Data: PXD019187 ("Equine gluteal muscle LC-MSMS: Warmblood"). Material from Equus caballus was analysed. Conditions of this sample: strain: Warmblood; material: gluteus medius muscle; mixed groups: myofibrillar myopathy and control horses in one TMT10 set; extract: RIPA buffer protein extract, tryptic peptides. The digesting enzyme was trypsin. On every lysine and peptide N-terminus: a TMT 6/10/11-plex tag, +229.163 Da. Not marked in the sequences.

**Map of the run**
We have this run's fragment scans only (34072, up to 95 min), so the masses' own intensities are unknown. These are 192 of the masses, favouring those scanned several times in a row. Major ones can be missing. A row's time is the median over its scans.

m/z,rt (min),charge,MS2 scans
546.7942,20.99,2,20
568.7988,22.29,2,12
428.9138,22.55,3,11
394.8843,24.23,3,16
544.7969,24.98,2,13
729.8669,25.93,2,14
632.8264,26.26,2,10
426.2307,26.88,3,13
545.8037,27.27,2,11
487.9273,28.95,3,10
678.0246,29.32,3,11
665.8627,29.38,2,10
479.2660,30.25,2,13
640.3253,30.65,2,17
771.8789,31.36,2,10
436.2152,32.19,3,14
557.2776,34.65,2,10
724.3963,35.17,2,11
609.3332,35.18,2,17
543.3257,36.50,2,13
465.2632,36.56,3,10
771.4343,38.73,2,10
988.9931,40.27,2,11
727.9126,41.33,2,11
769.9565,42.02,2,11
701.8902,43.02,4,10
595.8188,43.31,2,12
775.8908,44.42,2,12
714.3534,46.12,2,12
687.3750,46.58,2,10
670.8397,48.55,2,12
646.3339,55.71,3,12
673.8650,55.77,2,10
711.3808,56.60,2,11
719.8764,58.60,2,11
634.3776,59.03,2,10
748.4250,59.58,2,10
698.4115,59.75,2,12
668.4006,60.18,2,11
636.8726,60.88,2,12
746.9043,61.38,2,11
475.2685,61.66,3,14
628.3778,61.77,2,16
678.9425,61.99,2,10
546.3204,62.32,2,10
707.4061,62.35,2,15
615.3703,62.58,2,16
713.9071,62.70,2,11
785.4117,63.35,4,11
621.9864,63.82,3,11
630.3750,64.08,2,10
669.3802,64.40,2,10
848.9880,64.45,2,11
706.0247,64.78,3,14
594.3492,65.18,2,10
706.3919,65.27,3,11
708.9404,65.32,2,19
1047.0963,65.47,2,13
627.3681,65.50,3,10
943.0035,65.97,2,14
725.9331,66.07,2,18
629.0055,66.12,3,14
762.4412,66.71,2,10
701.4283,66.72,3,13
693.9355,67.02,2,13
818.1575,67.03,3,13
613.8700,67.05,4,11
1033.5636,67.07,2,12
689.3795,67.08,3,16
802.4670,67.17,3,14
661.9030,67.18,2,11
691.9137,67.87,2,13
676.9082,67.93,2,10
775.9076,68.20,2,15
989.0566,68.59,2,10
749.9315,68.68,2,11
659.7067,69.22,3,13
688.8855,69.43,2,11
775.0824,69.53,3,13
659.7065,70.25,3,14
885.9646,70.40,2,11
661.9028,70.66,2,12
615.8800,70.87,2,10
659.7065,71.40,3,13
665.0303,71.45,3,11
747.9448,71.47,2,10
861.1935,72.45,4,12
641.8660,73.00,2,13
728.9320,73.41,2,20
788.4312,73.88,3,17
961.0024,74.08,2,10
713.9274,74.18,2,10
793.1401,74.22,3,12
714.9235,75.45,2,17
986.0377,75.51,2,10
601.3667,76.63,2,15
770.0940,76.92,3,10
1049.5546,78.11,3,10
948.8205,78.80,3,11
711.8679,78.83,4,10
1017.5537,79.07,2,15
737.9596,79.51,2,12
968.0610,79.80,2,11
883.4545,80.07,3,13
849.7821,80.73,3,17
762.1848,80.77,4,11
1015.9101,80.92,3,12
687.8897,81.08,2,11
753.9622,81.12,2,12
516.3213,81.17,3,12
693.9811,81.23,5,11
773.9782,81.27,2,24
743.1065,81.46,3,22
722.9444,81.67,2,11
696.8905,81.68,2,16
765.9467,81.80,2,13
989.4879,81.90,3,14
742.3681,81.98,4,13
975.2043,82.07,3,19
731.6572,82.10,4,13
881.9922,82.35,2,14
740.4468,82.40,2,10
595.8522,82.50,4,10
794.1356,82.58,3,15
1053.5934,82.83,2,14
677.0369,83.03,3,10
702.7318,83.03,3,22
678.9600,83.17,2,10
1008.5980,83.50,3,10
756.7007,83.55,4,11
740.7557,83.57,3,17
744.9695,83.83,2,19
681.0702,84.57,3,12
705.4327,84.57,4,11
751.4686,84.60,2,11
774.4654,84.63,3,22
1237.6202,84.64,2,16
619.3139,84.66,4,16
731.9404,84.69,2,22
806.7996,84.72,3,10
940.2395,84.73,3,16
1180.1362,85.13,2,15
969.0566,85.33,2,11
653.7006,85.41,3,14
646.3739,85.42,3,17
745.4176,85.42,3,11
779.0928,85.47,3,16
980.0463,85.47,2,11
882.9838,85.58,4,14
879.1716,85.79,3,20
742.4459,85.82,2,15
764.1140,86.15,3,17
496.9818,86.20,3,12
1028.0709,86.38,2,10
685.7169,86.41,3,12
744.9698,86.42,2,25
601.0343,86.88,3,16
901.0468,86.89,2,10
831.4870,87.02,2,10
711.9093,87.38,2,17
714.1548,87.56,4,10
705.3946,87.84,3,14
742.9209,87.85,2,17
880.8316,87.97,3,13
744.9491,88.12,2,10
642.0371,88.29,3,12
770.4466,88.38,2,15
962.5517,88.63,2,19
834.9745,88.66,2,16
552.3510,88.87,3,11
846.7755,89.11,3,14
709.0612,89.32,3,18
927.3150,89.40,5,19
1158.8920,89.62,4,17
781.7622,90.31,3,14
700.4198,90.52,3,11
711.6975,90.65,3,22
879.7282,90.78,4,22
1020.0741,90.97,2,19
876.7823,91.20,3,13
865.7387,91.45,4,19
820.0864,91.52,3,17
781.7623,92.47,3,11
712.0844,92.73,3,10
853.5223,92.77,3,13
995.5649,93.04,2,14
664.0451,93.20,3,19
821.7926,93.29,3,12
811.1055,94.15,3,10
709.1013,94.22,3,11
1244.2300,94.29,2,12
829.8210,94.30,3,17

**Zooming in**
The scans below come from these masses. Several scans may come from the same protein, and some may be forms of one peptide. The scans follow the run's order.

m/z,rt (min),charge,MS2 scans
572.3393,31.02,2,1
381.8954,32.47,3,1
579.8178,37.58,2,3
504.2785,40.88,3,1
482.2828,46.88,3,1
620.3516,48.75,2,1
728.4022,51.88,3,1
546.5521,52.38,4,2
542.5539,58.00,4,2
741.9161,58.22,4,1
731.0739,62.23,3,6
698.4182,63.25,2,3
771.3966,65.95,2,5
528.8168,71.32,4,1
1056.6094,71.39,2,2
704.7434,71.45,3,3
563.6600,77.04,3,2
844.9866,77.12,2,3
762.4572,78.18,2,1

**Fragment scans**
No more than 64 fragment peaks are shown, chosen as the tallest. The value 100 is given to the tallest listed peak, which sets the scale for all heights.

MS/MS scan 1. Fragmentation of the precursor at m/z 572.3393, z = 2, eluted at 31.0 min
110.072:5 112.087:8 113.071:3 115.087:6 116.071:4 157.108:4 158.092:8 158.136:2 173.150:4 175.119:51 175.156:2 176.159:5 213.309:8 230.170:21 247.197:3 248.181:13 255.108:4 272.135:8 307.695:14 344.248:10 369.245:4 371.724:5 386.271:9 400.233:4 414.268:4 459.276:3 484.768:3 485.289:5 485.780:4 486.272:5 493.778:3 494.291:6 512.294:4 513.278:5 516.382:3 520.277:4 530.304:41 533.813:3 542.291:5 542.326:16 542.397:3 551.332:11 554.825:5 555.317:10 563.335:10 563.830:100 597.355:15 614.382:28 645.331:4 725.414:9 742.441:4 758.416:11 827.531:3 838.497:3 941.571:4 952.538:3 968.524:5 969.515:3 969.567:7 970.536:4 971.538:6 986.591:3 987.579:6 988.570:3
Suggested sequence: RIDQLNR (prob. 65%); or RLDGALNR (prob. 5%)
Marked peaks, assuming the first:
| m/z | ion |
|---|---|
| 112.087 | imm(R-NH3) |
| 157.108 | y1-H2O+ |
| 158.092 | y1-NH3+ |
| 175.119 | y1+ |
| 230.170 | cleaved tag |
| 272.135 | y2-NH3+ |
| 371.724 | b4++ |
| 386.271 | b1+ |
| 485.289 | b6++ |
| 512.294 | y4-H2O+ |
| 513.278 | y4-NH3+ |
| 530.304 | y4+ |
| 563.335 | prec-H2O++ |
| 563.830 | prec-NH3++ |
| 597.355 | b3-NH3+ |
| 614.382 | b3+ |
| 645.331 | y5+ |
| 725.414 | b4-NH3+ |
| 742.441 | b4+ |
| 758.416 | y6+ |
| 838.497 | b5-NH3+ |
| 941.571 | a6+ |
| 952.538 | b6-NH3+ |
| 969.567 | b6+ |

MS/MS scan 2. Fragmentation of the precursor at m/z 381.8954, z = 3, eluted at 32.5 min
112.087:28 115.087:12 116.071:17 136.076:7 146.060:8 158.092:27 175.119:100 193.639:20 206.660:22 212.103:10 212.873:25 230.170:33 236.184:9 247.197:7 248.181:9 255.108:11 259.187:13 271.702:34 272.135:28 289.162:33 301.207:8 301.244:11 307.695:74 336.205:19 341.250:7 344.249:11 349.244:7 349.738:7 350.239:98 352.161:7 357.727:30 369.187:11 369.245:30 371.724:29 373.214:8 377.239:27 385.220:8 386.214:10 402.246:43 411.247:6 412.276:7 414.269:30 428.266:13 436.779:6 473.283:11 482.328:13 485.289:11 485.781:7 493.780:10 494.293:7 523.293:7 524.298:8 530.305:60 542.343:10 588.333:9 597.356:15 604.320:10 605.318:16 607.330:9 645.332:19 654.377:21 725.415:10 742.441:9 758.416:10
Suggested sequence: RLDGALNR (prob. 85%); or RLDGAINR (prob. 10%)
From: Phosphorylase b kinase regulatory subunit (PHKA1, A0A3Q2IC82)
Marked peaks, assuming the first:
| m/z | ion |
|---|---|
| 112.087 | imm(R-NH3) |
| 158.092 | y1-NH3+ |
| 175.119 | y1+ |
| 193.639 | b1++ |
| 230.170 | cleaved tag |
| 272.135 | y2-NH3+ |
| 289.162 | y2+ |
| 307.695 | b3++ |
| 336.205 | b4++ |
| 371.724 | b5++ |
| 385.220 | y3-NH3+ |
| 402.246 | y3+ |
| 428.266 | b6++ |
| 473.283 | y4+ |
| 482.328 | b2-NH3+ |
| 485.289 | b7++ |
| 530.305 | y5+ |
| 597.356 | b3-NH3+ |
| 645.332 | y6+ |
| 654.377 | b4-NH3+ |
| 725.415 | b5-NH3+ |
| 742.441 | b5+ |
| 758.416 | y7+ |

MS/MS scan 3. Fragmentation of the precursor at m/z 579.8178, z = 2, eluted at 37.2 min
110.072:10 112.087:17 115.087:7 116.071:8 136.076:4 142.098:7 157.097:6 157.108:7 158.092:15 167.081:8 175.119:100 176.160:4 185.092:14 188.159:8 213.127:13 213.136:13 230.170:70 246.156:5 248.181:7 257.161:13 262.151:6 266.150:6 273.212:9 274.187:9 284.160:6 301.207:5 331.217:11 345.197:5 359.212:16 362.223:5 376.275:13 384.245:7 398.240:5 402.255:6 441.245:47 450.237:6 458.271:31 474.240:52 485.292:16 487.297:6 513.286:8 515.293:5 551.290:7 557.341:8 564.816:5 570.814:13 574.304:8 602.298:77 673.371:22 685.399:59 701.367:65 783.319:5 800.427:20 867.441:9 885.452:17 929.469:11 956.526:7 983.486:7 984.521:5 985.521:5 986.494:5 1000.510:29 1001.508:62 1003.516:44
Suggested sequence: EDQVPSVR (prob. 99%)
From: Phosphorylase b kinase regulatory subunit (PHKA1, A0A3Q2IC82)
Marked peaks:
| m/z | ion |
|---|---|
| 112.087 | imm(R-NH3) |
| 157.097 | int. PS-CO |
| 157.108 | y1-H2O+ |
| 158.092 | y1-NH3+ |
| 167.081 | int. PS-H2O |
| 175.119 | y1+ |
| 185.092 | int. PS |
| 230.170 | cleaved tag |
| 257.161 | y2-NH3+ |
| 266.150 | int. VPS-H2O |
| 274.187 | y2+ |
| 284.160 | int. VPS |
| 331.217 | a1+ |
| 359.212 | b1+ |
| 441.245 | y4-NH3+ |
| 458.271 | y4+ |
| 474.240 | b2+ |
| 557.341 | y5+ |
| 570.814 | prec-H2O++ |
| 574.304 | a3+ |
| 602.298 | b3+ |
| 673.371 | a4+ |
| 685.399 | y6+ |
| 701.367 | b4+ |
| 800.427 | y7+ |
| 867.441 | b6-H2O+ |
| 885.452 | b6+ |
| 956.526 | a7+ |
| 984.521 | b7+ |
| 985.521 | b7+ isotope |

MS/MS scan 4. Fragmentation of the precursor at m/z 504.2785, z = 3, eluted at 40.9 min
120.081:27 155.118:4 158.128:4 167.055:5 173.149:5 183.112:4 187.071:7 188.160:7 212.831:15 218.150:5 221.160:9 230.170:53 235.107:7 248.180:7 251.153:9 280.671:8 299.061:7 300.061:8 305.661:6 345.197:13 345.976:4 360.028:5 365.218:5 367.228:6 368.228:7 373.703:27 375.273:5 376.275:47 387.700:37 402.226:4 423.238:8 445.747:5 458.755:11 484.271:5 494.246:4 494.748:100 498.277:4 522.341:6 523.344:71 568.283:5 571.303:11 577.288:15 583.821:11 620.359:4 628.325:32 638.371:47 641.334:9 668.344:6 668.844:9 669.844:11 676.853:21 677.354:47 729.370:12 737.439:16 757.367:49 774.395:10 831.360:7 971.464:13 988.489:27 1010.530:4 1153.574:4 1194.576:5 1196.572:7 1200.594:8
Suggested sequence: DRSGEVDFK (prob. 99%)
From: Phosphorylase b kinase regulatory subunit (PHKA1, A0A3Q2IC82)
Marked peaks:
| m/z | ion |
|---|---|
| 120.081 | imm(F) |
| 187.071 | int. GE |
| 230.170 | cleaved tag |
| 251.153 | b2++ |
| 345.197 | b1+ |
| 376.275 | y1+ |
| 387.700 | b5++ |
| 484.271 | b2-NH3+ |
| 494.748 | b7++ |
| 498.277 | prec-H2O+++ |
| 523.344 | y2+ |
| 568.283 | b8++ |
| 571.303 | b3-NH3+ |
| 583.821 | y8++ |
| 620.359 | y3-H2O+ |
| 628.325 | b4-NH3+ |
| 638.371 | y3+ |
| 737.439 | y4+ |
| 757.367 | b5-NH3+ |
| 774.395 | b5+ |
| 971.464 | b7-NH3+ |
| 988.489 | b7+ |
| 1010.530 | y7+ |

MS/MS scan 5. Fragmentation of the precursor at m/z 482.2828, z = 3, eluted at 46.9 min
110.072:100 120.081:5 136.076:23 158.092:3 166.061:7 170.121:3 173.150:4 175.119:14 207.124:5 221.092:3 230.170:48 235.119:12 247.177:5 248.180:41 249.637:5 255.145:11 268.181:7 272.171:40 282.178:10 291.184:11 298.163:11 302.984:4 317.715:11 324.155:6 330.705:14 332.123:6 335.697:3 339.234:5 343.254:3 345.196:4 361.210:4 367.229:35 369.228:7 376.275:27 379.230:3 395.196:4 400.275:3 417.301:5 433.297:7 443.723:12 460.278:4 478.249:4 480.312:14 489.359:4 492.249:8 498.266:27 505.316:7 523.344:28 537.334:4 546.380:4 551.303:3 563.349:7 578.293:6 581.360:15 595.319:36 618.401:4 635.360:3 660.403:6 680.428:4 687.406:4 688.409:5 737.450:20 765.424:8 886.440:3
Suggested sequence: HLTVGLPPEPR (prob. 99%)
From: Phosphorylase b kinase regulatory subunit (PHKA1, A0A3Q2IC82)
Marked peaks:
| m/z | ion |
|---|---|
| 110.072 | imm(H) |
| 158.092 | y1-NH3+ |
| 175.119 | y1+ |
| 230.170 | cleaved tag |
| 249.637 | y4++ |
| 255.145 | y2-NH3+ |
| 272.171 | y2+ |
| 282.178 | b3-H2O++ |
| 291.184 | b3++ |
| 298.163 | y5++ |
| 324.155 | int. PPE |
| 339.234 | a1+ |
| 367.229 | b1+ |
| 369.228 | b5++ |
| 480.312 | b2+ |
| 498.266 | y4+ |
| 563.349 | b3-H2O+ |
| 578.293 | y5-NH3+ |
| 581.360 | b3+ |
| 595.319 | y5+ |
| 680.428 | b4+ |
| 737.450 | b5+ |
| 765.424 | y7+ |

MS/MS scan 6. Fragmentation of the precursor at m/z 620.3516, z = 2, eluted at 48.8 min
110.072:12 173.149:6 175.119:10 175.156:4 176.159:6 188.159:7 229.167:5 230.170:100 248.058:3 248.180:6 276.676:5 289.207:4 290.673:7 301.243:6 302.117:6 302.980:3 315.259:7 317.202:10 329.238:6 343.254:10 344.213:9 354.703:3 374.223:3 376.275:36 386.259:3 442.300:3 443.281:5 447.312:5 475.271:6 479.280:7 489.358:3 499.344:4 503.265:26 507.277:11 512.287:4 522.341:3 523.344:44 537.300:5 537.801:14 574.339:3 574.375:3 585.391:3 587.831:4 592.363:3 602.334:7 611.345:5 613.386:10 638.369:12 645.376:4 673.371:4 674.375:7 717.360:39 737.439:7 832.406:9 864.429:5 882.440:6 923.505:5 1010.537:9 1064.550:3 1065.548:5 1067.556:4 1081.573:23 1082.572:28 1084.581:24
Compared with scan 4, this peptide measures about 271.13 Da lighter. Shared peaks include that scan's y1+, y2+, y3+ and y4+. Moved by the same mass: scan 4's b5+ to 503.265 (b3+ here), b7+ to 717.360 (b5+ here).
Suggested sequence: SGEVDFK (prob. 99%)
From: Phosphorylase b kinase regulatory subunit (PHKA1, A0A3Q2IC82)
Marked peaks:
| m/z | ion |
|---|---|
| 230.170 | cleaved tag |
| 289.207 | a1+ |
| 317.202 | b1+ |
| 374.223 | b2+ |
| 376.275 | y1+ |
| 475.271 | a3+ |
| 503.265 | b3+ |
| 523.344 | y2+ |
| 574.339 | a4+ |
| 602.334 | b4+ |
| 611.345 | prec-H2O++ |
| 638.369 | y3+ |
| 717.360 | b5+ |
| 737.439 | y4+ |
| 864.429 | b6+ |
| 923.505 | y6+ |

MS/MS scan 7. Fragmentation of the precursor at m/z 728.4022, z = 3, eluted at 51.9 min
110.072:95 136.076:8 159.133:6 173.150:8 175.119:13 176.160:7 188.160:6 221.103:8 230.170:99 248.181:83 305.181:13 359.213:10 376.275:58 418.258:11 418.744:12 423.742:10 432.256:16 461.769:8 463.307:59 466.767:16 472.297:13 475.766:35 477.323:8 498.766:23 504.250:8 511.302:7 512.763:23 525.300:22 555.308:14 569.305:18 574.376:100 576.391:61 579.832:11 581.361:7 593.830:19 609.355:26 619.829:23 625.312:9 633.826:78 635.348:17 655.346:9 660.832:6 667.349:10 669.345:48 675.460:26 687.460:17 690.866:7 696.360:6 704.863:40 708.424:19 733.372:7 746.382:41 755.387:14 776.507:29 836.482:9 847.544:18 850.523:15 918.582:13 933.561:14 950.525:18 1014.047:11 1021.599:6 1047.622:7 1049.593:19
Suggested sequence: ELHVQNVHM(+15.99)YLPTK (prob. 99%)
From: Phosphorylase b kinase regulatory subunit (PHKA1, A0A3Q2IC82)
Marked peaks:
| m/z | ion |
|---|---|
| 110.072 | imm(H) |
| 136.076 | imm(Y) |
| 230.170 | cleaved tag |
| 305.181 | b3++ |
| 359.213 | b1+ |
| 376.275 | y1+ |
| 418.744 | b5++ |
| 472.297 | b2+ |
| 475.766 | b6++ |
| 477.323 | y2+ |
| 525.300 | b7++ |
| 574.376 | y3+ |
| 581.361 | a3+ |
| 593.830 | b8++ |
| 609.355 | b3+ |
| 667.349 | b9++ |
| 687.460 | y4+ |
| 708.424 | b4+ |
| 836.482 | b5+ |
| 850.523 | y5+ |
| 933.561 | y6-CH4SO+ |
| 950.525 | b6+ |
| 1021.599 | a7+ |
| 1049.593 | b7+ |

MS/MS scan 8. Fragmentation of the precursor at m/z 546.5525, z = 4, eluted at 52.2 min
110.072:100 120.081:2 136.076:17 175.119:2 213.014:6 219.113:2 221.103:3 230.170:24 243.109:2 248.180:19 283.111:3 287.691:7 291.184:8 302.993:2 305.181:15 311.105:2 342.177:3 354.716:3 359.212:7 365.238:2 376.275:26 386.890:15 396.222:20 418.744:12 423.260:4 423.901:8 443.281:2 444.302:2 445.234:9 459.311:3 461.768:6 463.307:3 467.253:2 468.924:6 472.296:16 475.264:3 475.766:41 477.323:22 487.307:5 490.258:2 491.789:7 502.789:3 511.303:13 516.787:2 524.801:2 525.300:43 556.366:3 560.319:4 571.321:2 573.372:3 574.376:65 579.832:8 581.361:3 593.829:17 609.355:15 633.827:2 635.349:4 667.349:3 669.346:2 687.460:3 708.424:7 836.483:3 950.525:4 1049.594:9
Same neutral mass as scan 7, at another charge and at about the same time. The peaks in common include scan 7's b7+, b7++, b8++, b9++, y1+, y2+, y3+ and y4+.
Suggested sequence: ELHVQNVHM(+15.99)YLPTK (prob. 99%)
From: Phosphorylase b kinase regulatory subunit (PHKA1, A0A3Q2IC82)
Marked peaks:
| m/z | ion |
|---|---|
| 110.072 | imm(H) |
| 136.076 | imm(Y) |
| 230.170 | cleaved tag |
| 243.109 | int. QN |
| 283.111 | int. M(+15.99)Y-CO |
| 287.691 | y3++ |
| 305.181 | b3++ |
| 311.105 | int. M(+15.99)Y |
| 342.177 | int. VQN |
| 354.716 | b4++ |
| 359.212 | b1+ |
| 376.275 | y1+ |
| 396.222 | b8+++ |
| 418.744 | b5++ |
| 444.302 | a2+ |
| 445.234 | b9+++ |
| 459.311 | y2-H2O+ |
| 467.253 | b6-NH3++ |
| 472.296 | b2+ |
| 475.766 | b6++ |
| 477.323 | y2+ |
| 516.787 | b7-NH3++ |
| 525.300 | b7++ |
| 556.366 | y3-H2O+ |
| 574.376 | y3+ |
| 581.361 | a3+ |
| 593.829 | b8++ |
| 609.355 | b3+ |
| 667.349 | b9++ |
| 687.460 | y4+ |
| 708.424 | b4+ |
| 836.483 | b5+ |
| 950.525 | b6+ |
| 1049.594 | b7+ |

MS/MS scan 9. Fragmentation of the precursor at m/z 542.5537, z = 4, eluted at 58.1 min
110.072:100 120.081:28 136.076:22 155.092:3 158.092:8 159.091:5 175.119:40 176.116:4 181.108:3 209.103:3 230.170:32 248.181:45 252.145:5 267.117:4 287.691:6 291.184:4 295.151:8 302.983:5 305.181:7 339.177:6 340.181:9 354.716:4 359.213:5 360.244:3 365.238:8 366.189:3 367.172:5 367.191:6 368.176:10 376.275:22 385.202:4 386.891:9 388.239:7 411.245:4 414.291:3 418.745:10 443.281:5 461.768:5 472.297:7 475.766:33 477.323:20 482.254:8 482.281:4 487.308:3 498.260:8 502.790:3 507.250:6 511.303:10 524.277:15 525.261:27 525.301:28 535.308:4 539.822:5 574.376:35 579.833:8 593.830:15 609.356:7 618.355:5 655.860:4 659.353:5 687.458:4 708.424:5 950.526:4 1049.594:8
Compared with scan 8, the neutral mass is about 16.00 Da lighter. Shared peaks include that scan's b7+, b7++, b8++, y1+, y2+, y3+, y3++ and y4+. Shifted by that mass, divided by the ion's charge: that scan's b9++ to 659.353.
Suggested sequence: ELHVQNVHMYLPTK (prob. 99%)
From: Phosphorylase b kinase regulatory subunit (PHKA1, A0A3Q2IC82)
Marked peaks:
| m/z | ion |
|---|---|
| 110.072 | imm(H) |
| 136.076 | imm(Y) |
| 230.170 | cleaved tag |
| 287.691 | y3++ |
| 305.181 | b3++ |
| 354.716 | b4++ |
| 359.213 | b1+ |
| 368.176 | int. VHM |
| 376.275 | y1+ |
| 418.745 | b5++ |
| 472.297 | b2+ |
| 475.766 | b6++ |
| 477.323 | y2+ |
| 482.281 | y6-H2O++ |
| 525.301 | b7++ |
| 574.376 | y3+ |
| 593.830 | b8++ |
| 609.356 | b3+ |
| 659.353 | b9++ |
| 687.458 | y4+ |
| 708.424 | b4+ |
| 950.526 | b6+ |
| 1049.594 | b7+ |

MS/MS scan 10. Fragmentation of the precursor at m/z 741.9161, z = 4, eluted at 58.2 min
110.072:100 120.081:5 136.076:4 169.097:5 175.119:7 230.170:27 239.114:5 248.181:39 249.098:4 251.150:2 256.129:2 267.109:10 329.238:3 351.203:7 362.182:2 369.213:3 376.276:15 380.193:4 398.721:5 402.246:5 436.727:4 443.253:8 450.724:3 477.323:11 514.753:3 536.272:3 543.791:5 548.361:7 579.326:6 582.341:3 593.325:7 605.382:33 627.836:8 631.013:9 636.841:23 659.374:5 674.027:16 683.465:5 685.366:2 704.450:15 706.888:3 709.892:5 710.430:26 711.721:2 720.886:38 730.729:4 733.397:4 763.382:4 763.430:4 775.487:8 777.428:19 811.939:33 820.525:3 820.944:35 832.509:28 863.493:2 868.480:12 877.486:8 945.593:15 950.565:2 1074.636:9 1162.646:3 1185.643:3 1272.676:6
Suggested sequence: SVRPTDSNVSPAISIHEIGAVGATK (prob. 99%)
From: Phosphorylase b kinase regulatory subunit (PHKA1, A0A3Q2IC82)
Marked peaks:
| m/z | ion |
|---|---|
| 110.072 | imm(H) |
| 169.097 | int. PA |
| 230.170 | cleaved tag |
| 239.114 | int. HE-CO |
| 249.098 | int. HE-H2O |
| 251.150 | int. IH |
| 256.129 | int. SPA |
| 267.109 | int. HE |
| 362.182 | int. IHE-H2O |
| 369.213 | int. SPAI |
| 376.276 | y1+ |
| 380.193 | int. IHE |
| 443.253 | b6++ |
| 477.323 | y2+ |
| 543.791 | b8++ |
| 548.361 | y3+ |
| 593.325 | b9++ |
| 605.382 | y4+ |
| 627.836 | b10-H2O++ |
| 631.013 | b16+++ |
| 636.841 | b10++ |
| 674.027 | b17+++ |
| 685.366 | b11++ |
| 704.450 | y5+ |
| 711.721 | b18+++ |
| 720.886 | b12++ |
| 730.729 | b19+++ |
| 775.487 | y6+ |
| 777.428 | b13++ |
| 811.939 | b14-H2O++ |
| 820.944 | b14++ |
| 832.509 | y7+ |
| 868.480 | b6-NH3+ |
| 877.486 | b15++ |
| 945.593 | y8+ |
| 1074.636 | y9+ |
| 1185.643 | b9+ |
| 1272.676 | b10+ |

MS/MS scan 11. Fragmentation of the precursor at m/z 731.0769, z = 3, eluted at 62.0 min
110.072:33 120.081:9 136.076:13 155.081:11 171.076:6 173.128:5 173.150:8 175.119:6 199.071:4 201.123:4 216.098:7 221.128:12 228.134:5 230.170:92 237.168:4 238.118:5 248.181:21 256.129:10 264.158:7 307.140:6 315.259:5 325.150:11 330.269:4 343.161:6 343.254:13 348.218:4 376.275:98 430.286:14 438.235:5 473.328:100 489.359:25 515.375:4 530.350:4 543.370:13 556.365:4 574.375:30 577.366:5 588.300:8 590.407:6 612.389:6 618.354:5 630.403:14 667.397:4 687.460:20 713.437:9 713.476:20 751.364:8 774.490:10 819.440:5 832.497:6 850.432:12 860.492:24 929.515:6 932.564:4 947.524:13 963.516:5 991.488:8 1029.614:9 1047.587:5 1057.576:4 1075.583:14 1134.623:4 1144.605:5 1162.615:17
Suggested sequence: LSISTESQSPGTSLTPK (prob. 99%)
From: Phosphorylase b kinase regulatory subunit (PHKA1, A0A3Q2IC82)
Marked peaks:
| m/z | ion |
|---|---|
| 155.081 | int. PG |
| 173.128 | int. SI-CO |
| 201.123 | int. SI |
| 216.098 | int. SQ |
| 230.170 | cleaved tag |
| 237.168 | y2++ |
| 238.118 | int. PGT-H2O |
| 256.129 | int. PGT |
| 315.259 | a1+ |
| 343.161 | int. SPGT |
| 343.254 | b1+ |
| 376.275 | y1+ |
| 430.286 | b2+ |
| 473.328 | y2+ |
| 515.375 | a3+ |
| 543.370 | b3+ |
| 556.365 | y3-H2O+ |
| 574.375 | y3+ |
| 612.389 | b4-H2O+ |
| 630.403 | b4+ |
| 687.460 | y4+ |
| 713.437 | b5-H2O+ |
| 774.490 | y5+ |
| 832.497 | a6+ |
| 860.492 | b6+ |
| 929.515 | b7-H2O+ |
| 932.564 | y7+ |
| 947.524 | b7+ |
| 1029.614 | y8+ |
| 1047.587 | a8+ |
| 1057.576 | b8-H2O+ |
| 1075.583 | b8+ |
| 1134.623 | a9+ |
| 1144.605 | b9-H2O+ |
| 1162.615 | b9+ |

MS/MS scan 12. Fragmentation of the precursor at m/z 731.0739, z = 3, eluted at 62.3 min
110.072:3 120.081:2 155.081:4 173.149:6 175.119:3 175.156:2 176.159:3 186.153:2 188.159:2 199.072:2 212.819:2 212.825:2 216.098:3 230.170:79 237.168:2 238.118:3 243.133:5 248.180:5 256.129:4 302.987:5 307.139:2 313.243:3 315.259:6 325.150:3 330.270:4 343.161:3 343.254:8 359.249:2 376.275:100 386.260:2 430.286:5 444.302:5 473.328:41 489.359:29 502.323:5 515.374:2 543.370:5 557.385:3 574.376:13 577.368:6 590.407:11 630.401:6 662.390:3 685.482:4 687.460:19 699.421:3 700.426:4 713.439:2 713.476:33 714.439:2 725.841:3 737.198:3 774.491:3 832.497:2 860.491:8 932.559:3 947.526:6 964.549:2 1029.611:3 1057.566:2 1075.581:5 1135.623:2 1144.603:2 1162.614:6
Same precursor as scan 11 and at about the same time. Shared peaks include scan 11's y1+, y2+, y2++, y3+, y4+, y5+, y7+ and y8+.
Suggested sequence: LSISTESQSPGTSLTPK (prob. 99%)
From: Phosphorylase b kinase regulatory subunit (PHKA1, A0A3Q2IC82)
Marked peaks:
| m/z | ion |
|---|---|
| 155.081 | int. PG |
| 216.098 | int. SQ |
| 230.170 | cleaved tag |
| 237.168 | y2++ |
| 238.118 | int. PGT-H2O |
| 256.129 | int. PGT |
| 315.259 | a1+ |
| 343.161 | int. SPGT |
| 343.254 | b1+ |
| 359.249 | y1-NH3+ |
| 376.275 | y1+ |
| 430.286 | b2+ |
| 473.328 | y2+ |
| 515.374 | a3+ |
| 543.370 | b3+ |
| 574.376 | y3+ |
| 630.401 | b4+ |
| 687.460 | y4+ |
| 713.439 | b5-H2O+ |
| 774.491 | y5+ |
| 832.497 | a6+ |
| 860.491 | b6+ |
| 932.559 | y7+ |
| 947.526 | b7+ |
| 1029.611 | y8+ |
| 1057.566 | b8-H2O+ |
| 1075.581 | b8+ |
| 1144.603 | b9-H2O+ |
| 1162.614 | b9+ |

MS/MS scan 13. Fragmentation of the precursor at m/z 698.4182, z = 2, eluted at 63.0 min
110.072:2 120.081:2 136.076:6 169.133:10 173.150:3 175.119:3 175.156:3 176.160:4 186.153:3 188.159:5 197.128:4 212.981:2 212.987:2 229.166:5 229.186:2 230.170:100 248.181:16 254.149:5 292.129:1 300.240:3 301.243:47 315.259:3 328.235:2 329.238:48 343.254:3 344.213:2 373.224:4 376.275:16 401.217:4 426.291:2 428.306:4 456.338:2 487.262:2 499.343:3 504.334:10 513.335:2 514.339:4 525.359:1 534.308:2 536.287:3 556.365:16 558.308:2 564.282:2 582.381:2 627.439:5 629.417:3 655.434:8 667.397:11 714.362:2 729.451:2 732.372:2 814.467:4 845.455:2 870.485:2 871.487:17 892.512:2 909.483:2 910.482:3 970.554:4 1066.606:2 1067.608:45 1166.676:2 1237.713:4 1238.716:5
Suggested sequence: VPVGFYQK (prob. 99%)
From: Phosphorylase b kinase regulatory subunit (PHKA1, A0A3Q2IC82)
Marked peaks:
| m/z | ion |
|---|---|
| 120.081 | imm(F) |
| 136.076 | imm(Y) |
| 169.133 | int. PV-CO |
| 197.128 | int. PV |
| 230.170 | cleaved tag |
| 254.149 | int. PVG |
| 292.129 | int. YQ |
| 301.243 | a1+ |
| 329.238 | b1+ |
| 376.275 | y1+ |
| 401.217 | int. PVGF |
| 426.291 | b2+ |
| 504.334 | y2+ |
| 525.359 | b3+ |
| 534.308 | y7++ |
| 564.282 | int. PVGFY |
| 582.381 | b4+ |
| 667.397 | y3+ |
| 729.451 | b5+ |
| 814.467 | y4+ |
| 871.487 | y5+ |
| 892.512 | b6+ |
| 970.554 | y6+ |
| 1067.608 | y7+ |

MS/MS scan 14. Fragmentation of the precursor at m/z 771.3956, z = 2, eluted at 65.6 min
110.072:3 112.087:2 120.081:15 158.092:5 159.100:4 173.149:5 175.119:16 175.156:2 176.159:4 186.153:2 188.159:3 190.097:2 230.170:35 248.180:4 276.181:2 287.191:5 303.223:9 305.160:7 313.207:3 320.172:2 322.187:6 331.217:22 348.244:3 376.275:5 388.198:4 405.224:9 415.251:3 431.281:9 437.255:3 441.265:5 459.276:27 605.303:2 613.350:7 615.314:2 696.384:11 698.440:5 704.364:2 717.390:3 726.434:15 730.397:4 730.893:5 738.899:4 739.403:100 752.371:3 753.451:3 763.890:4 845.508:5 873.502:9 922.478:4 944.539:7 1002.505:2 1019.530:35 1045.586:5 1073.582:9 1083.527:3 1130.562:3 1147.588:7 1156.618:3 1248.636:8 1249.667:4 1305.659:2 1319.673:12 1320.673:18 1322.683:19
Suggested sequence: TQPGLFAEM(+15.99)FR (prob. 99%)
From: Phosphorylase b kinase regulatory subunit (PHKA1, A0A3Q2IC82)
Marked peaks:
| m/z | ion |
|---|---|
| 112.087 | imm(R-NH3) |
| 120.081 | imm(F) |
| 158.092 | y1-NH3+ |
| 175.119 | y1+ |
| 230.170 | cleaved tag |
| 303.223 | a1+ |
| 305.160 | y2-NH3+ |
| 322.187 | y2+ |
| 331.217 | b1+ |
| 405.224 | y3-CH4SO+ |
| 431.281 | a2+ |
| 441.265 | b2-H2O+ |
| 459.276 | b2+ |
| 605.303 | y5-CH4SO+ |
| 613.350 | b4+ |
| 615.314 | int. PGLFAE |
| 698.440 | a5+ |
| 726.434 | b5+ |
| 739.403 | prec-CH4SO++ |
| 752.371 | y6-CH4SO+ |
| 845.508 | a6+ |
| 873.502 | b6+ |
| 922.478 | y8-CH4SO+ |
| 944.539 | b7+ |
| 1019.530 | y9-CH4SO+ |
| 1045.586 | a8+ |
| 1073.582 | b8+ |
| 1083.527 | y9+ |
| 1147.588 | y10-CH4SO+ |
| 1156.618 | b9-CH4SO+ |

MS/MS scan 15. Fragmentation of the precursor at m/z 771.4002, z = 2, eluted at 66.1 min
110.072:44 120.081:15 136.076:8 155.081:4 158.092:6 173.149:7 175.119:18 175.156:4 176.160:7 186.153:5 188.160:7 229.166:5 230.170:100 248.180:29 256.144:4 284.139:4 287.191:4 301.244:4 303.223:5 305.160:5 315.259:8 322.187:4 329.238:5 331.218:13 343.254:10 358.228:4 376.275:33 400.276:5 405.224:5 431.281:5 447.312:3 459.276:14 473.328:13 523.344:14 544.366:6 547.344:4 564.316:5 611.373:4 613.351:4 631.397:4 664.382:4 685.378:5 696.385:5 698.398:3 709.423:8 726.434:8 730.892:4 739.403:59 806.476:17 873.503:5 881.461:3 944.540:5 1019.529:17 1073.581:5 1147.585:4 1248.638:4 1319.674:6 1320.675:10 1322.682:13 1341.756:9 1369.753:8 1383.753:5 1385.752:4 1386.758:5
Same precursor as scan 14. The peaks in common include that scan's b2+, b4+, b5+, b6+, b7+, b8+, y1+ and y2+.
Suggested sequence: TQPGLFAEM(+15.99)FR (prob. 99%)
From: Phosphorylase b kinase regulatory subunit (PHKA1, A0A3Q2IC82)
Marked peaks:
| m/z | ion |
|---|---|
| 120.081 | imm(F) |
| 158.092 | y1-NH3+ |
| 175.119 | y1+ |
| 230.170 | cleaved tag |
| 303.223 | a1+ |
| 305.160 | y2-NH3+ |
| 322.187 | y2+ |
| 331.218 | b1+ |
| 405.224 | y3-CH4SO+ |
| 431.281 | a2+ |
| 459.276 | b2+ |
| 613.351 | b4+ |
| 726.434 | b5+ |
| 739.403 | prec-CH4SO++ |
| 873.503 | b6+ |
| 944.540 | b7+ |
| 1019.529 | y9-CH4SO+ |
| 1073.581 | b8+ |
| 1147.585 | y10-CH4SO+ |

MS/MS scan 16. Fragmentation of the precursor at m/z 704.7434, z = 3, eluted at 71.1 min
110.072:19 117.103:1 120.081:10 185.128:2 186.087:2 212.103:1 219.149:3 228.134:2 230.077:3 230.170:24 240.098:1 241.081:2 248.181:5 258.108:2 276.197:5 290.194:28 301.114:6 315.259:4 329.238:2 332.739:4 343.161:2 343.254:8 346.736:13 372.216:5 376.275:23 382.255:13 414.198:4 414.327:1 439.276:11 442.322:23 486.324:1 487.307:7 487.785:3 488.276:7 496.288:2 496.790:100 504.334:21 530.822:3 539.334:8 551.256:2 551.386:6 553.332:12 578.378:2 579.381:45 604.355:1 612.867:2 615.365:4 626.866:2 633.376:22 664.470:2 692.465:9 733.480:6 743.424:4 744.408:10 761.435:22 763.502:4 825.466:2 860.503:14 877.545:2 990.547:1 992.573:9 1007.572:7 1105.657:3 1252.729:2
Suggested sequence: IVHIANDLFVQEQK (prob. 99%)
From: Phosphorylase b kinase regulatory subunit (PHKA1, A0A3Q2IC82)
Marked peaks:
| m/z | ion |
|---|---|
| 110.072 | imm(H) |
| 120.081 | imm(F) |
| 185.128 | int. IA |
| 186.087 | int. AN |
| 228.134 | int. VQ |
| 230.077 | int. ND |
| 230.170 | cleaved tag |
| 240.098 | int. QE-H2O |
| 258.108 | int. QE |
| 290.194 | b3++ |
| 301.114 | int. AND |
| 315.259 | a1+ |
| 343.161 | int. NDL |
| 343.254 | b1+ |
| 346.736 | b4++ |
| 372.216 | y4-H2O++ |
| 376.275 | y1+ |
| 382.255 | b5++ |
| 414.198 | int. IAND |
| 414.327 | a2+ |
| 439.276 | b6++ |
| 442.322 | b2+ |
| 486.324 | y2-H2O+ |
| 487.307 | y2-NH3+ |
| 487.785 | b7-H2O++ |
| 488.276 | b7-NH3++ |
| 496.790 | b7++ |
| 504.334 | y2+ |
| 551.386 | a3+ |
| 553.332 | b8++ |
| 579.381 | b3+ |
| 615.365 | y3-H2O+ |
| 626.866 | b9++ |
| 633.376 | y3+ |
| 664.470 | a4+ |
| 692.465 | b4+ |
| 743.424 | y4-H2O+ |
| 744.408 | y4-NH3+ |
| 761.435 | y4+ |
| 763.502 | b5+ |
| 860.503 | y5+ |
| 877.545 | b6+ |
| 990.547 | y6-NH3+ |
| 992.573 | b7+ |
| 1007.572 | y6+ |
| 1105.657 | b8+ |
| 1252.729 | b9+ |

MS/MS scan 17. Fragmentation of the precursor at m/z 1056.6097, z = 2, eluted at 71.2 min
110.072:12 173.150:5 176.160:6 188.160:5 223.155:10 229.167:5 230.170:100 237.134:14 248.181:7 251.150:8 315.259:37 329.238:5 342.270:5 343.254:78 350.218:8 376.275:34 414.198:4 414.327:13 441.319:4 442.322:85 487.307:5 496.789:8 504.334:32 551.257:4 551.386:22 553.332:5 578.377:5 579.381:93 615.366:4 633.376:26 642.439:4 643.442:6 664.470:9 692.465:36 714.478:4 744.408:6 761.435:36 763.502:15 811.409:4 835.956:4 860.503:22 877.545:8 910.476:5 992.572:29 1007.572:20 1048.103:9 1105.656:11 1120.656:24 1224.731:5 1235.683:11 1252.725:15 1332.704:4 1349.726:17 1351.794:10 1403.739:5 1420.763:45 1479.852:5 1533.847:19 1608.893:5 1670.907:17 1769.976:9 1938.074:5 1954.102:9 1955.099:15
Same neutral mass as scan 16, in a different charge state and at about the same time. Shared peaks include that scan's b8++, b9+, y1+, y2+, y3+, y4+, y5+ and y6+.
Suggested sequence: IVHIANDLFVQEQK (prob. 99%)
From: Phosphorylase b kinase regulatory subunit (PHKA1, A0A3Q2IC82)
Marked peaks:
| m/z | ion |
|---|---|
| 110.072 | imm(H) |
| 223.155 | int. HI-CO |
| 230.170 | cleaved tag |
| 237.134 | int. VH |
| 251.150 | int. HI |
| 315.259 | a1+ |
| 343.254 | b1+ |
| 350.218 | int. VHI |
| 376.275 | y1+ |
| 414.198 | int. IAND |
| 414.327 | a2+ |
| 442.322 | b2+ |
| 487.307 | y2-NH3+ |
| 496.789 | b7++ |
| 504.334 | y2+ |
| 551.386 | a3+ |
| 553.332 | b8++ |
| 579.381 | b3+ |
| 615.366 | y3-H2O+ |
| 633.376 | y3+ |
| 664.470 | a4+ |
| 692.465 | b4+ |
| 744.408 | y4-NH3+ |
| 761.435 | y4+ |
| 763.502 | b5+ |
| 835.956 | y12++ |
| 860.503 | y5+ |
| 877.545 | b6+ |
| 992.572 | b7+ |
| 1007.572 | y6+ |
| 1048.103 | prec-NH3++ |
| 1105.656 | b8+ |
| 1120.656 | y7+ |
| 1224.731 | a9+ |
| 1235.683 | y8+ |
| 1252.725 | b9+ |
| 1332.704 | y9-NH3+ |
| 1349.726 | y9+ |
| 1351.794 | b10+ |
| 1403.739 | y10-NH3+ |
| 1420.763 | y10+ |
| 1479.852 | b11+ |
| 1533.847 | y11+ |
| 1608.893 | b12+ |
| 1670.907 | y12+ |
| 1769.976 | y13+ |

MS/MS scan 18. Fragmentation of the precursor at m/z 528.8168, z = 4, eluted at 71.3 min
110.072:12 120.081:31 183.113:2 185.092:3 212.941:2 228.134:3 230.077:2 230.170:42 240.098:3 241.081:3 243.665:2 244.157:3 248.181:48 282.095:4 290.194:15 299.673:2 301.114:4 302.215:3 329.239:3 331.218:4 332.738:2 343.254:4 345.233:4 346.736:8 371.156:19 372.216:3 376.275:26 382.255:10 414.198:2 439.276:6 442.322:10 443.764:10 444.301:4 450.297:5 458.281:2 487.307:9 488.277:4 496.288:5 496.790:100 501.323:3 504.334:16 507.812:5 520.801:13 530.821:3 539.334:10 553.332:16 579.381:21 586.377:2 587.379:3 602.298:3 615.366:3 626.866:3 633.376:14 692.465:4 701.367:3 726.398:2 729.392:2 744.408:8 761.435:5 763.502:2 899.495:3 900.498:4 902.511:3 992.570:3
Same neutral mass as scan 16, at another charge and at about the same time. Shared peaks include that scan's b7+, b7++, b8++, b9++, y1+, y2+, y3+ and y4+.
Suggested sequence: IVHIANDLFVQEQK (prob. 90%)
From: Phosphorylase b kinase regulatory subunit (PHKA1, A0A3Q2IC82)
Marked peaks:
| m/z | ion |
|---|---|
| 110.072 | imm(H) |
| 120.081 | imm(F) |
| 228.134 | int. VQ |
| 230.077 | int. ND |
| 230.170 | cleaved tag |
| 244.157 | y2-NH3++ |
| 290.194 | b3++ |
| 301.114 | int. AND |
| 343.254 | b1+ |
| 346.736 | b4++ |
| 372.216 | y4-H2O++ |
| 376.275 | y1+ |
| 382.255 | b5++ |
| 414.198 | int. IAND |
| 439.276 | b6++ |
| 442.322 | b2+ |
| 487.307 | y2-NH3+ |
| 488.277 | b7-NH3++ |
| 496.790 | b7++ |
| 504.334 | y2+ |
| 553.332 | b8++ |
| 579.381 | b3+ |
| 615.366 | y3-H2O+ |
| 626.866 | b9++ |
| 633.376 | y3+ |
| 692.465 | b4+ |
| 744.408 | y4-NH3+ |
| 761.435 | y4+ |
| 763.502 | b5+ |
| 992.570 | b7+ |

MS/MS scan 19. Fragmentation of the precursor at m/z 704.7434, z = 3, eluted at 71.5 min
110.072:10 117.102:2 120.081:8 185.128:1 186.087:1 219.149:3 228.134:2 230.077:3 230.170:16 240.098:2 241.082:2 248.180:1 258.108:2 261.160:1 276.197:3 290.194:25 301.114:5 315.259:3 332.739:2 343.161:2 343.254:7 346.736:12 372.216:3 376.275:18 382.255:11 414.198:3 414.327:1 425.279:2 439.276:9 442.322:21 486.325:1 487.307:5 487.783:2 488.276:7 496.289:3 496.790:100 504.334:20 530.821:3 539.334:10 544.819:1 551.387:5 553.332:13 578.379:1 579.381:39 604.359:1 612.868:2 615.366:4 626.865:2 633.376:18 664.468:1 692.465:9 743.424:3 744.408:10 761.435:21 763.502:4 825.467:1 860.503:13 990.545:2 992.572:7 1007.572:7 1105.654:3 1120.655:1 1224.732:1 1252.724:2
Same precursor as scan 16 and at about the same time. The peaks in common include scan 16's b9+, b9++, y1+, y2+, y3+, y4+, y5+ and y6+.
Suggested sequence: IVHIANDLFVQEQK (prob. 99%)
From: Phosphorylase b kinase regulatory subunit (PHKA1, A0A3Q2IC82)
Marked peaks:
| m/z | ion |
|---|---|
| 110.072 | imm(H) |
| 120.081 | imm(F) |
| 185.128 | int. IA |
| 186.087 | int. AN |
| 228.134 | int. VQ |
| 230.077 | int. ND |
| 230.170 | cleaved tag |
| 240.098 | int. QE-H2O |
| 258.108 | int. QE |
| 261.160 | int. LF |
| 290.194 | b3++ |
| 301.114 | int. AND |
| 315.259 | a1+ |
| 343.161 | int. NDL |
| 343.254 | b1+ |
| 346.736 | b4++ |
| 372.216 | y4-H2O++ |
| 376.275 | y1+ |
| 382.255 | b5++ |
| 414.198 | int. IAND |
| 414.327 | a2+ |
| 439.276 | b6++ |
| 442.322 | b2+ |
| 486.325 | y2-H2O+ |
| 487.307 | y2-NH3+ |
| 487.783 | b7-H2O++ |
| 488.276 | b7-NH3++ |
| 496.790 | b7++ |
| 504.334 | y2+ |
| 544.819 | b8-NH3++ |
| 551.387 | a3+ |
| 553.332 | b8++ |
| 579.381 | b3+ |
| 615.366 | y3-H2O+ |
| 626.865 | b9++ |
| 633.376 | y3+ |
| 664.468 | a4+ |
| 692.465 | b4+ |
| 743.424 | y4-H2O+ |
| 744.408 | y4-NH3+ |
| 761.435 | y4+ |
| 763.502 | b5+ |
| 860.503 | y5+ |
| 990.545 | y6-NH3+ |
| 992.572 | b7+ |
| 1007.572 | y6+ |
| 1105.654 | b8+ |
| 1120.655 | y7+ |
| 1224.732 | a9+ |
| 1252.724 | b9+ |

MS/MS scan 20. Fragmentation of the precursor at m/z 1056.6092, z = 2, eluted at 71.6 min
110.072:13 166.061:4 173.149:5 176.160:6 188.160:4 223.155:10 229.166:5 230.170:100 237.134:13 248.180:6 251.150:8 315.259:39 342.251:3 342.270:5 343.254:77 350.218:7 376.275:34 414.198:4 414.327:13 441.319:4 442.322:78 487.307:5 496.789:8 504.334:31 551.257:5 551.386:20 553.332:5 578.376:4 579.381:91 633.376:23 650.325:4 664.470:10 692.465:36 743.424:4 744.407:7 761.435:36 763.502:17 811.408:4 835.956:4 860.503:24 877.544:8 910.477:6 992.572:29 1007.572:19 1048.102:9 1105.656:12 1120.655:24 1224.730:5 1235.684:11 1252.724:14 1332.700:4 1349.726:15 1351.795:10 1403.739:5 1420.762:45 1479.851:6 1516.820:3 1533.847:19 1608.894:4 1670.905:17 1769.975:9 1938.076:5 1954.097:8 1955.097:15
The same precursor as scan 17 and at about the same time. Shared peaks include scan 17's y7+, y8+, y9+, y10+, y11+, y12+, y12++ and y13+.
Suggested sequence: IVHIANDLFVQEQK (prob. 99%)
From: Phosphorylase b kinase regulatory subunit (PHKA1, A0A3Q2IC82)
Marked peaks:
| m/z | ion |
|---|---|
| 110.072 | imm(H) |
| 223.155 | int. HI-CO |
| 230.170 | cleaved tag |
| 237.134 | int. VH |
| 251.150 | int. HI |
| 315.259 | a1+ |
| 343.254 | b1+ |
| 350.218 | int. VHI |
| 376.275 | y1+ |
| 414.198 | int. IAND |
| 414.327 | a2+ |
| 442.322 | b2+ |
| 487.307 | y2-NH3+ |
| 496.789 | b7++ |
| 504.334 | y2+ |
| 551.386 | a3+ |
| 553.332 | b8++ |
| 579.381 | b3+ |
| 633.376 | y3+ |
| 664.470 | a4+ |
| 692.465 | b4+ |
| 743.424 | y4-H2O+ |
| 744.407 | y4-NH3+ |
| 761.435 | y4+ |
| 763.502 | b5+ |
| 835.956 | y12++ |
| 860.503 | y5+ |
| 877.544 | b6+ |
| 992.572 | b7+ |
| 1007.572 | y6+ |
| 1048.102 | prec-NH3++ |
| 1105.656 | b8+ |
| 1120.655 | y7+ |
| 1224.730 | a9+ |
| 1235.684 | y8+ |
| 1252.724 | b9+ |
| 1332.700 | y9-NH3+ |
| 1349.726 | y9+ |
| 1351.795 | b10+ |
| 1403.739 | y10-NH3+ |
| 1420.762 | y10+ |
| 1479.851 | b11+ |
| 1516.820 | y11-NH3+ |
| 1533.847 | y11+ |
| 1608.894 | b12+ |
| 1670.905 | y12+ |
| 1769.975 | y13+ |

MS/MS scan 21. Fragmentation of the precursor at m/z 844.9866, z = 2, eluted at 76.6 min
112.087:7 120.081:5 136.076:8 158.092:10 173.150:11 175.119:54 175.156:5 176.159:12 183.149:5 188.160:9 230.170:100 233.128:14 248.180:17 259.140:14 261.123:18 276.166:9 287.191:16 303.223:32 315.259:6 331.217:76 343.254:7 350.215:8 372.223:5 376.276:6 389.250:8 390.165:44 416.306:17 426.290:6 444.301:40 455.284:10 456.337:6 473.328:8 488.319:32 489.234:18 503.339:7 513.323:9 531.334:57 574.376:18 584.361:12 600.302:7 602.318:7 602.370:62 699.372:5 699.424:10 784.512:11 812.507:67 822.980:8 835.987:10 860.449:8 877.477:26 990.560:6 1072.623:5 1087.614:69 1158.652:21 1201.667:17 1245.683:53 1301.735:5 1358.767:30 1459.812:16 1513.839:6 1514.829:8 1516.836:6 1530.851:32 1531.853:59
Suggested sequence: TISAPLPYEVLTR (prob. 99%)
From: Phosphorylase b kinase regulatory subunit (PHKA1, A0A3Q2IC82)
Marked peaks:
| m/z | ion |
|---|---|
| 112.087 | imm(R-NH3) |
| 136.076 | imm(Y) |
| 158.092 | y1-NH3+ |
| 175.119 | y1+ |
| 230.170 | cleaved tag |
| 233.128 | int. PY-CO |
| 259.140 | y2-NH3+ |
| 261.123 | int. PY |
| 276.166 | y2+ |
| 303.223 | a1+ |
| 331.217 | b1+ |
| 372.223 | y3-NH3+ |
| 389.250 | y3+ |
| 390.165 | int. PYE |
| 416.306 | a2+ |
| 426.290 | b2-H2O+ |
| 444.301 | b2+ |
| 488.319 | y4+ |
| 489.234 | int. PYEV |
| 503.339 | a3+ |
| 513.323 | b3-H2O+ |
| 531.334 | b3+ |
| 574.376 | a4+ |
| 584.361 | b4-H2O+ |
| 600.302 | int. PLPYE |
| 602.318 | int. PYEVL |
| 602.370 | b4+ |
| 699.372 | int. PLPYEV |
| 699.424 | b5+ |
| 784.512 | a6+ |
| 812.507 | b6+ |
| 835.987 | prec-H2O++ |
| 860.449 | y7-NH3+ |
| 877.477 | y7+ |
| 990.560 | y8+ |
| 1072.623 | b8+ |
| 1087.614 | y9+ |
| 1158.652 | y10+ |
| 1201.667 | b9+ |
| 1245.683 | y11+ |
| 1358.767 | y12+ |

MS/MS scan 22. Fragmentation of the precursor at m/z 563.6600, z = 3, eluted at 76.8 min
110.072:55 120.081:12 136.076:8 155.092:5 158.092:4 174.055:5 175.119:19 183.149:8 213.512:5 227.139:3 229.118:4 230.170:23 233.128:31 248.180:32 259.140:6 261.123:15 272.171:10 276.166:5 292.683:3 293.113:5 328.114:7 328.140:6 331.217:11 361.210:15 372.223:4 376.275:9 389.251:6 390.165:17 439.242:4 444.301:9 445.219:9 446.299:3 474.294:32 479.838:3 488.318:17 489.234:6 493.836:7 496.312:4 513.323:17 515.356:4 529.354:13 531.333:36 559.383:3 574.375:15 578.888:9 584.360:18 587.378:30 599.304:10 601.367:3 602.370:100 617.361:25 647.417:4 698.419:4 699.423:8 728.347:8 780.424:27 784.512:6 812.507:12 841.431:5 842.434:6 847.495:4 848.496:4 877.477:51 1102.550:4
The same neutral mass as scan 21, in a different charge state and at about the same time. Shared peaks include scan 21's b4+, b5+, b6+, y1+, y2+, y3+, y4+ and y7+.
Suggested sequence: TISAPLPYEVLTR (prob. 99%)
From: Phosphorylase b kinase regulatory subunit (PHKA1, A0A3Q2IC82)
Marked peaks:
| m/z | ion |
|---|---|
| 136.076 | imm(Y) |
| 158.092 | y1-NH3+ |
| 175.119 | y1+ |
| 229.118 | int. EV |
| 230.170 | cleaved tag |
| 233.128 | int. PY-CO |
| 259.140 | y2-NH3+ |
| 261.123 | int. PY |
| 276.166 | y2+ |
| 293.113 | int. YE |
| 331.217 | b1+ |
| 372.223 | y3-NH3+ |
| 389.251 | y3+ |
| 390.165 | int. PYE |
| 439.242 | y7++ |
| 444.301 | b2+ |
| 488.318 | y4+ |
| 489.234 | int. PYEV |
| 513.323 | b3-H2O+ |
| 531.333 | b3+ |
| 574.375 | a4+ |
| 584.360 | b4-H2O+ |
| 602.370 | b4+ |
| 617.361 | y5+ |
| 699.423 | b5+ |
| 780.424 | y6+ |
| 784.512 | a6+ |
| 812.507 | b6+ |
| 877.477 | y7+ |

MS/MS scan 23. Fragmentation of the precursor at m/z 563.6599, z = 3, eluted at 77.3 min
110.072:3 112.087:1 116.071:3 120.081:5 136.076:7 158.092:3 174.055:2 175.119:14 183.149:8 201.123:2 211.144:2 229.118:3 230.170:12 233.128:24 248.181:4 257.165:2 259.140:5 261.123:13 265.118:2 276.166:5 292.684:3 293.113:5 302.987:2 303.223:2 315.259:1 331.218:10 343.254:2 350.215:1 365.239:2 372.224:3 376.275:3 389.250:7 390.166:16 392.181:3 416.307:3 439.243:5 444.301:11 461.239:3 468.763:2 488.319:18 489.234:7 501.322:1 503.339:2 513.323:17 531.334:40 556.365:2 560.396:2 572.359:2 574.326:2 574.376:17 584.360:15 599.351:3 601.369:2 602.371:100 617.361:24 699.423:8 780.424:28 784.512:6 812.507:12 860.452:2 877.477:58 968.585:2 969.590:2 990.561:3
Same precursor as scan 22 and at about the same time. The peaks in common include scan 22's y1+, y2+, y3+, y4+, y5+, y6+, y7+ and y7++.
Suggested sequence: TISAPLPYEVLTR (prob. 99%)
From: Phosphorylase b kinase regulatory subunit (PHKA1, A0A3Q2IC82)
Marked peaks:
| m/z | ion |
|---|---|
| 112.087 | imm(R-NH3) |
| 136.076 | imm(Y) |
| 158.092 | y1-NH3+ |
| 175.119 | y1+ |
| 183.149 | int. PL-CO |
| 201.123 | int. IS |
| 211.144 | int. PL |
| 229.118 | int. EV |
| 230.170 | cleaved tag |
| 233.128 | int. PY-CO |
| 259.140 | y2-NH3+ |
| 261.123 | int. PY |
| 265.118 | int. YE-CO |
| 276.166 | y2+ |
| 293.113 | int. YE |
| 303.223 | a1+ |
| 331.218 | b1+ |
| 372.224 | y3-NH3+ |
| 389.250 | y3+ |
| 390.166 | int. PYE |
| 392.181 | int. YEV |
| 416.307 | a2+ |
| 439.243 | y7++ |
| 444.301 | b2+ |
| 488.319 | y4+ |
| 489.234 | int. PYEV |
| 503.339 | a3+ |
| 513.323 | b3-H2O+ |
| 531.334 | b3+ |
| 574.376 | a4+ |
| 584.360 | b4-H2O+ |
| 599.351 | y5-H2O+ |
| 602.371 | b4+ |
| 617.361 | y5+ |
| 699.423 | b5+ |
| 780.424 | y6+ |
| 784.512 | a6+ |
| 812.507 | b6+ |
| 860.452 | y7-NH3+ |
| 877.477 | y7+ |
| 990.561 | y8+ |

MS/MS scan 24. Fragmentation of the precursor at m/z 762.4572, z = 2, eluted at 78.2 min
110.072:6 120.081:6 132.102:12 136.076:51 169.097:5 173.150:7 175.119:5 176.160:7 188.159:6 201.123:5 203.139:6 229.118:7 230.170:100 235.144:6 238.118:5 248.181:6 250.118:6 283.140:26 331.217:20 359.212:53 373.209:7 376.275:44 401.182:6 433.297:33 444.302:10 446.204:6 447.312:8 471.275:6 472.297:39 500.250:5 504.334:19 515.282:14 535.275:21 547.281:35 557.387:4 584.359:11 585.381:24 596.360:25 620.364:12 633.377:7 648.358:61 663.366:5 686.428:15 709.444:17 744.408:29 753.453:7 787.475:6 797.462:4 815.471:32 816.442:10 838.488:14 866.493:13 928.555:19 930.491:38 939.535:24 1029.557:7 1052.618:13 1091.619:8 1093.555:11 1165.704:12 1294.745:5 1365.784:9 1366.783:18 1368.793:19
Suggested sequence: ELLTELYGK (prob. 99%)
From: Phosphorylase b kinase regulatory subunit (PHKA1, A0A3Q2IC82)
Marked peaks:
| m/z | ion |
|---|---|
| 136.076 | imm(Y) |
| 230.170 | cleaved tag |
| 331.217 | a1+ |
| 359.212 | b1+ |
| 376.275 | y1+ |
| 433.297 | y2+ |
| 444.302 | a2+ |
| 472.297 | b2+ |
| 557.387 | a3+ |
| 585.381 | b3+ |
| 596.360 | y3+ |
| 686.428 | b4+ |
| 709.444 | y4+ |
| 753.453 | prec-H2O++ |
| 787.475 | a5+ |
| 797.462 | b5-H2O+ |
| 815.471 | b5+ |
| 838.488 | y5+ |
| 928.555 | b6+ |
| 939.535 | y6+ |
| 1052.618 | y7+ |
| 1091.619 | b7+ |
| 1165.704 | y8+ |

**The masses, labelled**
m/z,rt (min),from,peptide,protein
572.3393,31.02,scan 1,RIDQLNR (uncertain),-
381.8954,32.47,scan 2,RLDGALNR,PHKA1
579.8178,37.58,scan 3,EDQVPSVR,PHKA1
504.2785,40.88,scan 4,DRSGEVDFK,PHKA1
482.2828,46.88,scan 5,HLTVGLPPEPR,PHKA1
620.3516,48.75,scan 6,SGEVDFK,PHKA1
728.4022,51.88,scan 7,ELHVQNVHM(+15.99)YLPTK,PHKA1
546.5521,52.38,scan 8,ELHVQNVHM(+15.99)YLPTK,PHKA1
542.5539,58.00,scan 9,ELHVQNVHMYLPTK,PHKA1
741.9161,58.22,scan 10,SVRPTDSNVSPAISIHEIGAVGATK,PHKA1
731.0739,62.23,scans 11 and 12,LSISTESQSPGTSLTPK,PHKA1
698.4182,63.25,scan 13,VPVGFYQK,PHKA1
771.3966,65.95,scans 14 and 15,TQPGLFAEM(+15.99)FR,PHKA1
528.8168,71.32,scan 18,IVHIANDLFVQEQK,PHKA1
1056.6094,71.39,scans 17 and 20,IVHIANDLFVQEQK,PHKA1
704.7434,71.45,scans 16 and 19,IVHIANDLFVQEQK,PHKA1
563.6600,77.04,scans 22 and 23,TISAPLPYEVLTR,PHKA1
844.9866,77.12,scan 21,TISAPLPYEVLTR,PHKA1
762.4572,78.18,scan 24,ELLTELYGK,PHKA1

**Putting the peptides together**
- Scans 2, 3, 4, 5, 6, 7, 8, 9, 10, 11, 12, 13, 14, 15, 16, 17, 18, 19, 20, 21, 22, 23 and 24: 13 peptides of Phosphorylase b kinase regulatory subunit (PHKA1, A0A3Q2IC82). These scans cover residues 708-721, 741-748, 756-764, 808-816, 853-863, 866-878, 907-917, 972-996, 1017-1033, 1059-1074 and 1154-1167 of its 1223 residues.